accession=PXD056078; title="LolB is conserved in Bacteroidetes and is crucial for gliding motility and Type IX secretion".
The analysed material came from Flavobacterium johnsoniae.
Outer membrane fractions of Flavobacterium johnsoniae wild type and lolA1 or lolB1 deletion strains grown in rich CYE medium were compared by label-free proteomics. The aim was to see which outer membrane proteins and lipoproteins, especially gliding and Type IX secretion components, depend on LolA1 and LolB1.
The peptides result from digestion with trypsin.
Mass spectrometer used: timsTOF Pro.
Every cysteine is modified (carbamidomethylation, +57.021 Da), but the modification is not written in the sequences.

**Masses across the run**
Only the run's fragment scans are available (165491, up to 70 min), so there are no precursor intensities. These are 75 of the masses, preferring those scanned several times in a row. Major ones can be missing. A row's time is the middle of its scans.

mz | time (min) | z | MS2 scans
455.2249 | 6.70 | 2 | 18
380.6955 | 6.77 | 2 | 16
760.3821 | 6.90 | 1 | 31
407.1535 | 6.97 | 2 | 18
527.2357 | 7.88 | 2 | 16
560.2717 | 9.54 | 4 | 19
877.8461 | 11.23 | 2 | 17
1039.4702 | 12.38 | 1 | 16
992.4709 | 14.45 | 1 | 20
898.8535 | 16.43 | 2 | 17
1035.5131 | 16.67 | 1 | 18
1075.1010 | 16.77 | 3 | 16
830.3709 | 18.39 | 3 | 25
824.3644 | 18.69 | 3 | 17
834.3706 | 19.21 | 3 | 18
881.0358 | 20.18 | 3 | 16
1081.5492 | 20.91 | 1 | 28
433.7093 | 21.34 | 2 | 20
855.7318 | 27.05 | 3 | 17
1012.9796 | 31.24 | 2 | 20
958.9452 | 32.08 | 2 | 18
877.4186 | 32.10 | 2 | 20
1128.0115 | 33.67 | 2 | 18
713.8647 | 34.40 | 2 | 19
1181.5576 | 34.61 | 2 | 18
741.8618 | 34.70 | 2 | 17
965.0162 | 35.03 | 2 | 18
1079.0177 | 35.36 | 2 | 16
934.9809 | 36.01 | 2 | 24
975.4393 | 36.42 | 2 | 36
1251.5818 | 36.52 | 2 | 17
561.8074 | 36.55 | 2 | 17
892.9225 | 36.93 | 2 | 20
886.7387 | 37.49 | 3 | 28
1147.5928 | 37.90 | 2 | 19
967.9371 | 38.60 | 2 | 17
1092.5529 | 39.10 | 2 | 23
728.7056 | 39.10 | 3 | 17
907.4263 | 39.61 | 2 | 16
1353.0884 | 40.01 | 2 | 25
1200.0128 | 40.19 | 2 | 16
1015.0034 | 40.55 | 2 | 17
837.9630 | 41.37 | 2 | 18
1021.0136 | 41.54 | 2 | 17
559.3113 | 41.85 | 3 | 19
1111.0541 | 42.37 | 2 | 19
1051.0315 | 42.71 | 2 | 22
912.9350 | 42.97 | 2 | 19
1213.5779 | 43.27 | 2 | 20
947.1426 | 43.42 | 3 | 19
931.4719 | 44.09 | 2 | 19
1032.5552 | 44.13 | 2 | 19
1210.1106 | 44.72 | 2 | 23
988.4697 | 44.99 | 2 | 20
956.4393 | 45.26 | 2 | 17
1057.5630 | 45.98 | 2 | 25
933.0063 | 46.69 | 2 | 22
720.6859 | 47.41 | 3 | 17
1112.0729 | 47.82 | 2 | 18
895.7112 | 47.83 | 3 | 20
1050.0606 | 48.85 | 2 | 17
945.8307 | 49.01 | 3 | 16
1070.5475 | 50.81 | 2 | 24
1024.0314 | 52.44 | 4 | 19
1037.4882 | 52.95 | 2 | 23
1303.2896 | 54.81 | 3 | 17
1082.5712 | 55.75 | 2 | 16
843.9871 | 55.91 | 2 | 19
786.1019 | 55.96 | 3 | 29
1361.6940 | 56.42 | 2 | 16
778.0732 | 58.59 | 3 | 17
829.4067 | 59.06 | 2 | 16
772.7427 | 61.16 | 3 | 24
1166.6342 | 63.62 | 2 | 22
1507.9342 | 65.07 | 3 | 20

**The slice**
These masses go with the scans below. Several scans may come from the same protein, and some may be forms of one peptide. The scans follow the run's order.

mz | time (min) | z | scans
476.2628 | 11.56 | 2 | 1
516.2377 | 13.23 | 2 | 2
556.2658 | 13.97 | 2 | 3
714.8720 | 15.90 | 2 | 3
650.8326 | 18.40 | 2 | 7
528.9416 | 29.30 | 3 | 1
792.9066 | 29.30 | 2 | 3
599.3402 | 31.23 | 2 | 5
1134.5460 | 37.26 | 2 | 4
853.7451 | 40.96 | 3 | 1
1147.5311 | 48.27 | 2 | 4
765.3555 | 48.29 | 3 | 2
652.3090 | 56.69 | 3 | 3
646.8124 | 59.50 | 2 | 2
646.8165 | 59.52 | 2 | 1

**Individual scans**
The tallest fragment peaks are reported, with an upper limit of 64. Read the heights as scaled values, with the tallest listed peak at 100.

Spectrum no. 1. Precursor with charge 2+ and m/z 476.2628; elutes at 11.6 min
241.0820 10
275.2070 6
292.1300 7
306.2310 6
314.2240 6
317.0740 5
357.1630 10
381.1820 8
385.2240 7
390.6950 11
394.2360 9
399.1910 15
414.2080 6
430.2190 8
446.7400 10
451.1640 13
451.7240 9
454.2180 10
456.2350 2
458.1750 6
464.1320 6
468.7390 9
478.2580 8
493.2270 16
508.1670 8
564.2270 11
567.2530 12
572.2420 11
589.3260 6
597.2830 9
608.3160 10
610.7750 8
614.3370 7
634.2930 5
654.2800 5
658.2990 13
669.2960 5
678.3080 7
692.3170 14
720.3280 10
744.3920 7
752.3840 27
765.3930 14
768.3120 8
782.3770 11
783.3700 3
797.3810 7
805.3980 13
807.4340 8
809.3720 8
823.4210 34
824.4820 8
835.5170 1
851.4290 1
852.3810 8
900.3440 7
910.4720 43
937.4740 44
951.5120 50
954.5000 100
What each peak is: 589.33 (y5) | 752.38 (y6) | 823.42 (y7) | 692.32 (b6) | 805.40 (b7) | 951.51 (precursor)
Possible sequences: {"KAYEEAIK": "85%"}
From: S-adenosylmethionine:tRNA ribosyltransferase-isomerase (queA, A5FMM5)

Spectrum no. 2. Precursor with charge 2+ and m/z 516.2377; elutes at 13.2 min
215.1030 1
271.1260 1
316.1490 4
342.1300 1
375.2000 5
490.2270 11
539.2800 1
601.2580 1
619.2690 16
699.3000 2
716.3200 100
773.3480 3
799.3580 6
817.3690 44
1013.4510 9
What each peak is: 375.20 (y3) | 490.23 (y4) | 619.27 (y5) | 716.32 (y6) | 817.37 (y7) | 215.10 (b2) | 316.15 (b3) | 601.26 (y5-H2O) | 699.30 (y6-NH3) | 799.36 (y7-H2O) | 342.13 (int PED)
Possible sequences: {"DVTPEDAER": "99%"}
From: S-adenosylmethionine:tRNA ribosyltransferase-isomerase (queA, A5FMM5)

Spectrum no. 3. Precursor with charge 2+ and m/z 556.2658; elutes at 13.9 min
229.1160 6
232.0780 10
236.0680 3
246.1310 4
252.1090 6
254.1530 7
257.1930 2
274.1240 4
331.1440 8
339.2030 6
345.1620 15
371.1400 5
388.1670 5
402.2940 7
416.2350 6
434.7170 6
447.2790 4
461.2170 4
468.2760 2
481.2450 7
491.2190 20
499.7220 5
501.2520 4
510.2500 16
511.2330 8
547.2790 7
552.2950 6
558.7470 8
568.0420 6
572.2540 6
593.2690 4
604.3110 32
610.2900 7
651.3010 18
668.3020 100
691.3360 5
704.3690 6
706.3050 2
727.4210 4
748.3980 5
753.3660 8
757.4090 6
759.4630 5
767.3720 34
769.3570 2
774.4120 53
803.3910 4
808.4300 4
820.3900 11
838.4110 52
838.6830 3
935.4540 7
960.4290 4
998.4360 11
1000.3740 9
What each peak is: 668.30 (y6) | 767.37 (y7) | 838.41 (y8) | 998.44 (y9) | 499.72 (y9++) | 274.12 (b2) | 345.16 (b3) | 501.25 (b5) | 593.27 (y5-H2O) | 774.41 (y8-CH4SO) | 820.39 (y8-H2O) | 491.22 (y9-NH3++) | 246.13 (a2) | 331.14 (int CAV) | 388.17 (int CAVG)
Possible sequences: {"ICAVGTTSM[Oxidation]R": "99%"}
From: S-adenosylmethionine:tRNA ribosyltransferase-isomerase (queA, A5FMM5)

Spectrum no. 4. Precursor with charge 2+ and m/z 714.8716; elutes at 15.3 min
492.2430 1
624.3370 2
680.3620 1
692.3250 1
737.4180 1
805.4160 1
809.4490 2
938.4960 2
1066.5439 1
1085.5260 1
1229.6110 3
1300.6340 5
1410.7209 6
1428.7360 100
Against scan 1, the neutral mass is about 477.22 Da heavier. The peaks in common include scan 1's b6 and b7. Moved by the same mass: that scan's y5 to 1066.54 (y9 here), y6 to 1229.61 (y10 here), y7 to 1300.63 (y11 here).
What each peak is: 624.34 (y5) | 737.42 (y6) | 1066.54 (y9) | 1229.61 (y10) | 1300.63 (y11) | 492.24 (b4) | 692.33 (b6) | 805.42 (b7) | 1428.74 (precursor)
Possible sequences: {"KAYEEAIKEGYK": "90%"}
From: S-adenosylmethionine:tRNA ribosyltransferase-isomerase (queA, A5FMM5)

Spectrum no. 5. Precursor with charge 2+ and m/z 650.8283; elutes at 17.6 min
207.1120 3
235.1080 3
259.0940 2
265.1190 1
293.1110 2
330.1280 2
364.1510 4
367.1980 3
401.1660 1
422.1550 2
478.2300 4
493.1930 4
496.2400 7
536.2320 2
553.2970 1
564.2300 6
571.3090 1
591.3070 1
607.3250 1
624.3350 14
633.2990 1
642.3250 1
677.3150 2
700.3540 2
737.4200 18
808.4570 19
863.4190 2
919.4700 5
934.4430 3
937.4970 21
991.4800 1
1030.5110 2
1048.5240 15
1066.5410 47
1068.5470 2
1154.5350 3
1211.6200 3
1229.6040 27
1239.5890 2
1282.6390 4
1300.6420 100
Compared with scan 4, this peptide measures about 128.09 Da lighter. Shared peaks include scan 4's y5, y6, y9 and y10. Moved by the same mass: that scan's b4 to 364.15 (b3 here), b6 to 564.23 (b5 here), b7 to 677.32 (b6 here).
What each peak is: 367.20 (y3) | 496.24 (y4) | 624.34 (y5) | 737.42 (y6) | 808.46 (y7) | 937.50 (y8) | 1066.54 (y9) | 1229.60 (y10) | 235.11 (b2) | 364.15 (b3) | 493.19 (b4) | 564.23 (b5) | 677.32 (b6) | 934.44 (b8) | 991.48 (b9) | 1154.54 (b10) | 478.23 (y4-H2O) | 1048.52 (y9-H2O) | 207.11 (a2) | 536.23 (a5) | 1300.64 (precursor) | 259.09 (int EE) | 265.12 (int YE-CO) | 293.11 (int YE) | 330.13 (int EEA) | 422.16 (int YEE)
Possible sequences: {"AYEEAIKEGYK": "99%"}
From: S-adenosylmethionine:tRNA ribosyltransferase-isomerase (queA, A5FMM5)

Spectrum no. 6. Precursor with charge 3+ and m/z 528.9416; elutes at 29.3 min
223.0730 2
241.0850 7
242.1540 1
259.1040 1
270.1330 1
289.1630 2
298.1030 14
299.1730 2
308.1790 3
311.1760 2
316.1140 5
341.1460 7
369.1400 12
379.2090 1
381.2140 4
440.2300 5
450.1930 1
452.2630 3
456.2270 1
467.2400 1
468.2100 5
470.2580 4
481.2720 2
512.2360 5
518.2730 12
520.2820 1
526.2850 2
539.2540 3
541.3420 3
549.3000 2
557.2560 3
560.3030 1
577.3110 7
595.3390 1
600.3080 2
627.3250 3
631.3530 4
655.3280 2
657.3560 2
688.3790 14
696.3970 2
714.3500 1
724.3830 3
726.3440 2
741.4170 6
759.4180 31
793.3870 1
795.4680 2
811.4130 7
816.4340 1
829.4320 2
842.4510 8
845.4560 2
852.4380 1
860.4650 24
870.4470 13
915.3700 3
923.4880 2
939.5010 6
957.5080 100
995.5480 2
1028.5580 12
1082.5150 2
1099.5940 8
What each peak is: 381.21 (y3) | 518.27 (y4) | 631.35 (y5) | 688.38 (y6) | 759.42 (y7) | 860.47 (y8) | 957.51 (y9) | 1028.56 (y10) | 1099.59 (y11) | 316.11 (b3) | 557.26 (b6) | 842.45 (y8-H2O) | 939.50 (y9-H2O) | 470.26 (y9-H2O++) | 241.09 (b2-H2O) | 298.10 (b3-H2O) | 369.14 (b4-H2O) | 468.21 (b5-H2O) | 539.25 (b6-H2O) | 299.17 (int GAVA) | 379.21 (int AGLH) | 577.31 (int PTAGLH)
Possible sequences: {"EEGAVAAPTAGLHFSK": "99%"}
From: S-adenosylmethionine:tRNA ribosyltransferase-isomerase (queA, A5FMM5)

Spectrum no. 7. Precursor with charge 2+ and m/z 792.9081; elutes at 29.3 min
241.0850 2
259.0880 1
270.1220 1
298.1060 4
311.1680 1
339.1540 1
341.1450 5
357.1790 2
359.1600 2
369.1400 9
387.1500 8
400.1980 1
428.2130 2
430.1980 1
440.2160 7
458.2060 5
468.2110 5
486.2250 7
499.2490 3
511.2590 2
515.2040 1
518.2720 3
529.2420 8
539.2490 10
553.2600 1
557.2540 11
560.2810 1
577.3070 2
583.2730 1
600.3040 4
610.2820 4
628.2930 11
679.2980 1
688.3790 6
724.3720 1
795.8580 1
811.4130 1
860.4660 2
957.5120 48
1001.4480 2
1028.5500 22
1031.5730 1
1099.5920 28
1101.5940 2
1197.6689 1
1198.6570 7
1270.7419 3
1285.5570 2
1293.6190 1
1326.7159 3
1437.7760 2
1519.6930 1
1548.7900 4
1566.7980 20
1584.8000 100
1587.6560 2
Same neutral mass as scan 6, at another charge and at about the same time. Recurring here: that scan's b6, y4, y6, y8, y9, y10 and y11.
What each peak is: 518.27 (y4) | 688.38 (y6) | 860.47 (y8) | 957.51 (y9) | 1028.55 (y10) | 1099.59 (y11) | 1198.66 (y12) | 1326.72 (y14) | 259.09 (b2) | 387.15 (b4) | 486.23 (b5) | 557.25 (b6) | 628.29 (b7) | 241.09 (b2-H2O) | 298.11 (b3-H2O) | 369.14 (b4-H2O) | 468.21 (b5-H2O) | 539.25 (b6-H2O) | 610.28 (b7-H2O) | 1584.80 (precursor) | 357.18 (int EGAV) | 577.31 (int PTAGLH)
Possible sequences: {"EEGAVAAPTAGLHFSK": "99%"}
From: S-adenosylmethionine:tRNA ribosyltransferase-isomerase (queA, A5FMM5)

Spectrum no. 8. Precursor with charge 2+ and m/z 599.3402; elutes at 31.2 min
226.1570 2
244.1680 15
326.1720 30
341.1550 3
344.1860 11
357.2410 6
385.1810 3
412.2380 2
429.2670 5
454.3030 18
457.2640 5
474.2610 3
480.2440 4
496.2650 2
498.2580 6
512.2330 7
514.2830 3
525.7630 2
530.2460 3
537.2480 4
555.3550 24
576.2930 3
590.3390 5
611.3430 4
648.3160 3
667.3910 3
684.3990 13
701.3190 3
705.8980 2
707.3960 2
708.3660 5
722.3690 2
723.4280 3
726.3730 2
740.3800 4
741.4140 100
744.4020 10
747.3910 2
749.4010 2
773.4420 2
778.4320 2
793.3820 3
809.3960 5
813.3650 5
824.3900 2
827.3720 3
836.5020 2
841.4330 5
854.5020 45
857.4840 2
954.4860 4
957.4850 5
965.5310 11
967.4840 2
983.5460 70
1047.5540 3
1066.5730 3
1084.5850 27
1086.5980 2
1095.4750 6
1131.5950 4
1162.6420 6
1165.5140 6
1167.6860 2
What each peak is: 244.17 (y2) | 454.30 (y4) | 555.36 (y5) | 684.40 (y6) | 741.41 (y7) | 854.50 (y8) | 983.55 (y9) | 1084.59 (y10) | 344.19 (b3) | 457.26 (b4) | 514.28 (b5) | 841.43 (b8) | 226.16 (y2-H2O) | 836.50 (y8-H2O) | 965.53 (y9-H2O) | 1066.57 (y10-H2O) | 326.17 (b3-H2O) | 726.37 (b7-H2O) | 590.34 (precursor-H2O++)
Possible sequences: {"LTELGETPIPK": "99%"}
From: S-adenosylmethionine:tRNA ribosyltransferase-isomerase (queA, A5FMM5)

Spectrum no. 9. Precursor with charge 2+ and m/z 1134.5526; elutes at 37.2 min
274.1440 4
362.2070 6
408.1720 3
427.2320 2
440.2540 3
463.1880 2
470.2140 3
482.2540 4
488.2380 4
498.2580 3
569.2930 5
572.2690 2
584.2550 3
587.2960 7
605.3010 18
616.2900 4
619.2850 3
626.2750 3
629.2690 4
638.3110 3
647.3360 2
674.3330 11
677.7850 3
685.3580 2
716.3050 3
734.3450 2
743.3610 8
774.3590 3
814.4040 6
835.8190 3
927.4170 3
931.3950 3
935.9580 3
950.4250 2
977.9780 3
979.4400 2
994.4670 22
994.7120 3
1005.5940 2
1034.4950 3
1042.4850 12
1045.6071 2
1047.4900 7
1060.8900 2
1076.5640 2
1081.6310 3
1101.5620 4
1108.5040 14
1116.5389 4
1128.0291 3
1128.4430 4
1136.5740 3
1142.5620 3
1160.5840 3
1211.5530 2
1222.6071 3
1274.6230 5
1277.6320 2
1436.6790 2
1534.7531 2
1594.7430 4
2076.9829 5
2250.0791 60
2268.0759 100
What each peak is: 362.21 (y3) | 605.30 (y5) | 734.35 (y6) | 994.47 (y8) | 1108.50 (y9) | 1436.68 (y12) | 1594.74 (y14) | 977.98 (y18++) | 1042.49 (y19++) | 488.24 (b5) | 587.30 (b6) | 674.33 (b7) | 1047.49 (b11) | 1160.58 (b12) | 1274.62 (b13) | 1534.75 (b15) | 569.29 (b6-H2O) | 743.36 (b8-H2O) | 814.40 (b9-H2O) | 1142.56 (b12-H2O) | 2268.08 (precursor)
Possible sequences: {"AIESSVSSANTLNPYEGWTNK": "99%"}
From: S-adenosylmethionine:tRNA ribosyltransferase-isomerase (queA, A5FMM5)

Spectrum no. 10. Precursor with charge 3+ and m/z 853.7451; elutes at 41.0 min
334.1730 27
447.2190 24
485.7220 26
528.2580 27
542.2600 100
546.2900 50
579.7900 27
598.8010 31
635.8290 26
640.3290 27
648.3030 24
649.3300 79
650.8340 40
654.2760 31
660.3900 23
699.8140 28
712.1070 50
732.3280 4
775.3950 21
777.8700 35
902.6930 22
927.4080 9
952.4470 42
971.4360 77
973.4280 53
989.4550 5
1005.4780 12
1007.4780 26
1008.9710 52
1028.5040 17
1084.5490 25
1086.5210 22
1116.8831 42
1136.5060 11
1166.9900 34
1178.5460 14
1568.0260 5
What each peak is: 447.22 (y4) | 546.29 (y5) | 1005.48 (y9) | 485.72 (b8++) | 542.26 (b9++) | 598.80 (b10++) | 649.33 (b11++) | 777.87 (b13++) | 1007.48 (b17++) | 1178.55 (b20++) | 640.33 (b11-H2O++)
Possible sequences: {"HKMDSEELIITQEACDIVNEGK": "90%"}
From: S-adenosylmethionine:tRNA ribosyltransferase-isomerase (queA, A5FMM5)

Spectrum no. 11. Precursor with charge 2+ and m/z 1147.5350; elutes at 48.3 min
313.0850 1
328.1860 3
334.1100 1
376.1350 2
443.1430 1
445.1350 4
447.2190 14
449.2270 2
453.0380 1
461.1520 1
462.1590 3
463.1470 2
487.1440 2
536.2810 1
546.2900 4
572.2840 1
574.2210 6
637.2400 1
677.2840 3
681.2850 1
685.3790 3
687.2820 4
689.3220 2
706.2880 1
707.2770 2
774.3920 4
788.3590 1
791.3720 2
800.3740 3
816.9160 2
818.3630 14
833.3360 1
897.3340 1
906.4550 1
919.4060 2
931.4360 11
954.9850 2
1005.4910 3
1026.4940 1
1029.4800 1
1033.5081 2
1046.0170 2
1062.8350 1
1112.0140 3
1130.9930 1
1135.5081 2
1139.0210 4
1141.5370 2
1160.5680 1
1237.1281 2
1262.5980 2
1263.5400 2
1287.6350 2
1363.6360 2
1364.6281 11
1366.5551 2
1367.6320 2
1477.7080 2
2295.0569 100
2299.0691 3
What each peak is: 447.22 (y4) | 546.29 (y5) | 774.39 (y7) | 1363.64 (y12) | 334.11 (b3) | 463.15 (b4) | 818.36 (b7) | 931.44 (b8) | 1160.57 (b10) | 445.14 (b4-H2O) | 1139.02 (precursor-NH3++) | 328.19 (int DIV) | 461.15 (int DSEE)
Possible sequences: {"MDSEELIITQEACDIVNEGK": "90%"}
From: S-adenosylmethionine:tRNA ribosyltransferase-isomerase (queA, A5FMM5)

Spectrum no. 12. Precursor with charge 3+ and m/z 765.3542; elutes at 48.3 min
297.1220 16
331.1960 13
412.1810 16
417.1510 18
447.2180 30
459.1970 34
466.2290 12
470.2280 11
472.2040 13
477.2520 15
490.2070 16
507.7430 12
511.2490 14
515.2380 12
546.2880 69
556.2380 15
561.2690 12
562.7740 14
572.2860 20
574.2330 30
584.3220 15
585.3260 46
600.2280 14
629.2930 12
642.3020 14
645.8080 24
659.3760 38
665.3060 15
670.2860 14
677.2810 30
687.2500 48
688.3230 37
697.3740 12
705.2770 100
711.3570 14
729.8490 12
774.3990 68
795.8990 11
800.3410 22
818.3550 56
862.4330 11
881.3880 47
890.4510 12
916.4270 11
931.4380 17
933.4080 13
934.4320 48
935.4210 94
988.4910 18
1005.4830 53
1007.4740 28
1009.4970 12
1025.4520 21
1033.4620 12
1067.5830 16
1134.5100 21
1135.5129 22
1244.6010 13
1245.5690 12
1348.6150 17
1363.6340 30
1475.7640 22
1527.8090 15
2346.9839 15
Same neutral mass as scan 11, in a different charge state and at about the same time. Recurring here: scan 11's b7, b8, y4, y5, y7 and y12.
What each peak is: 447.22 (y4) | 546.29 (y5) | 659.38 (y6) | 774.40 (y7) | 934.43 (y8) | 1005.48 (y9) | 1134.51 (y10) | 1363.63 (y12) | 705.28 (b6) | 818.36 (b7) | 931.44 (b8) | 916.43 (y8-H2O) | 459.20 (y8-NH3++) | 729.85 (y13-H2O++) | 800.34 (b7-H2O) | 677.28 (a6) | 1135.51 (y10 isotope)
Possible sequences: {"MDSEELIITQEACDIVNEGK": "99%"}
From: S-adenosylmethionine:tRNA ribosyltransferase-isomerase (queA, A5FMM5)

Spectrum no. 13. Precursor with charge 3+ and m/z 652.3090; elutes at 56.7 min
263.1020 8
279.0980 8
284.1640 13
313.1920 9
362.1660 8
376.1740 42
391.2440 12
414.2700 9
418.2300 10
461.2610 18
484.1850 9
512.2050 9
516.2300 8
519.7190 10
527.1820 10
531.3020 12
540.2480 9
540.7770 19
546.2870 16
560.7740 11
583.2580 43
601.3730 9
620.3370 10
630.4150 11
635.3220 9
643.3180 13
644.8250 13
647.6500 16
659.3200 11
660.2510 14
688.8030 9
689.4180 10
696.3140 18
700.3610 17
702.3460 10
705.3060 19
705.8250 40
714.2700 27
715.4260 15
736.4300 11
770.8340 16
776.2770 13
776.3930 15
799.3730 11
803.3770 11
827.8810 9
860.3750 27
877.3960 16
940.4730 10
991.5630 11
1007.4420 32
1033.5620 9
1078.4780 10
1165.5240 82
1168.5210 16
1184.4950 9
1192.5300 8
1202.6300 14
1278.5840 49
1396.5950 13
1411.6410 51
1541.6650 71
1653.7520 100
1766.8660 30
What each peak is: 391.24 (y3) | 643.32 (y5) | 860.38 (y7) | 1007.44 (y8) | 1078.48 (y9) | 1165.52 (y10) | 583.26 (y10++) | 1278.58 (y11) | 770.83 (y13++) | 1653.75 (y14) | 1766.87 (y15) | 546.29 (b5) | 696.31 (y12-H2O++) | 284.16 (b3-H2O) | 659.32 (b6-H2O) | 376.17 (int LMM)
Possible sequences: {"STLLMMISAFCGHDLMK": "99%"}
From: S-adenosylmethionine:tRNA ribosyltransferase-isomerase (queA, A5FMM5)

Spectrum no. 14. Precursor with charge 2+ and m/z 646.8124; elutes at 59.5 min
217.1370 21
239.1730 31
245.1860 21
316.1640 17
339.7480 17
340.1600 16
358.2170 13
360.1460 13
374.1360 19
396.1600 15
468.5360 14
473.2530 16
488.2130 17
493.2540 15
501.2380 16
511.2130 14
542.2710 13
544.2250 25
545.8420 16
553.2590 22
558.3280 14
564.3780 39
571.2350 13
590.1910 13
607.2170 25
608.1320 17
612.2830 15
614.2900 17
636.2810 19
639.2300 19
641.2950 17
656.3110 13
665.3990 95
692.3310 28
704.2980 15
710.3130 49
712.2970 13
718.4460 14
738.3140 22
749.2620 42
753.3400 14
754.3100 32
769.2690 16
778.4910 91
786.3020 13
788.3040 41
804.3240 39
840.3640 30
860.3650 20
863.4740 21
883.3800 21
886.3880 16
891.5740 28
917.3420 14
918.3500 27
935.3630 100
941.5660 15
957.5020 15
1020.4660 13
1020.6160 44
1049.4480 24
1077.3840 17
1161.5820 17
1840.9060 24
What each peak is: 245.19 (y2) | 804.32 (b7) | 935.36 (b8) | 786.30 (b7-H2O) | 917.34 (b8-H2O)
Possible sequences: {"FYSYGDAMLIL": "90%"}
From: S-adenosylmethionine:tRNA ribosyltransferase-isomerase (queA, A5FMM5)

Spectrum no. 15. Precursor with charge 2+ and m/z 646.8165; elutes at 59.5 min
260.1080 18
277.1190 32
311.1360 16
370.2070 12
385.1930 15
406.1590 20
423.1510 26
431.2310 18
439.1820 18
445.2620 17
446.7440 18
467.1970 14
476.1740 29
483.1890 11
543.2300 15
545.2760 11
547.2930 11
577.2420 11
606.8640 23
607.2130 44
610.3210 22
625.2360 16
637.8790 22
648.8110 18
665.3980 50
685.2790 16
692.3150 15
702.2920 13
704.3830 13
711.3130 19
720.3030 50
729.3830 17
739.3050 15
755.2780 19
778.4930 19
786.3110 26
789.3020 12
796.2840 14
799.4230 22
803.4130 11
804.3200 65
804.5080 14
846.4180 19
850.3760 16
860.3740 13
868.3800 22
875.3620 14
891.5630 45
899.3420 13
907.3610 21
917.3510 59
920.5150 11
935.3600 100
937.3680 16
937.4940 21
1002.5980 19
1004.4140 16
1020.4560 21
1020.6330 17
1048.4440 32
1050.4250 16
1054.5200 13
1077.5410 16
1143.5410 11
What each peak is: 311.14 (b2) | 804.32 (b7) | 935.36 (b8) | 1048.44 (b9) | 543.23 (b4-H2O) | 786.31 (b7-H2O) | 917.35 (b8-H2O) | 907.36 (a8) | 1020.46 (a9) | 423.15 (int SYGD)
Possible sequences: {"FYSYGDAMLIL": "90%"}
From: S-adenosylmethionine:tRNA ribosyltransferase-isomerase (queA, A5FMM5)

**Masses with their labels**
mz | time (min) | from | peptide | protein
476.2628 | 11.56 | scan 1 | KAYEEAIK | queA
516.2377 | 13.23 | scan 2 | DVTPEDAER | queA
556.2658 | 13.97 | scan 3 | ICAVGTTSM[Oxidation]R | queA
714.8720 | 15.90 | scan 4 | KAYEEAIKEGYK | queA
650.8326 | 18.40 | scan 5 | AYEEAIKEGYK | queA
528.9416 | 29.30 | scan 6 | EEGAVAAPTAGLHFSK | queA
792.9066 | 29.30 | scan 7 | EEGAVAAPTAGLHFSK | queA
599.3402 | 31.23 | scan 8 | LTELGETPIPK | queA
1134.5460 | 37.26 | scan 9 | AIESSVSSANTLNPYEGWTNK | queA
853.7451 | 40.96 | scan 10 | HKMDSEELIITQEACDIVNEGK | queA
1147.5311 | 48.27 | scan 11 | MDSEELIITQEACDIVNEGK | queA
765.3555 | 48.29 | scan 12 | MDSEELIITQEACDIVNEGK | queA
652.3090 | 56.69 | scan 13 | STLLMMISAFCGHDLMK | queA
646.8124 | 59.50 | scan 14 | FYSYGDAMLIL | queA
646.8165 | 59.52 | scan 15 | FYSYGDAMLIL | queA

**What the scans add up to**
- Scans 1, 2, 3, 4, 5, 6, 7, 8, 9, 10, 11, 12, 13, 14 and 15: 12 peptides of S-adenosylmethionine:tRNA ribosyltransferase-isomerase (queA, A5FMM5). These scans cover residues 148-158, 163-171, 179-194, 230-251, 257-287 and 310-349 of its 349 residues.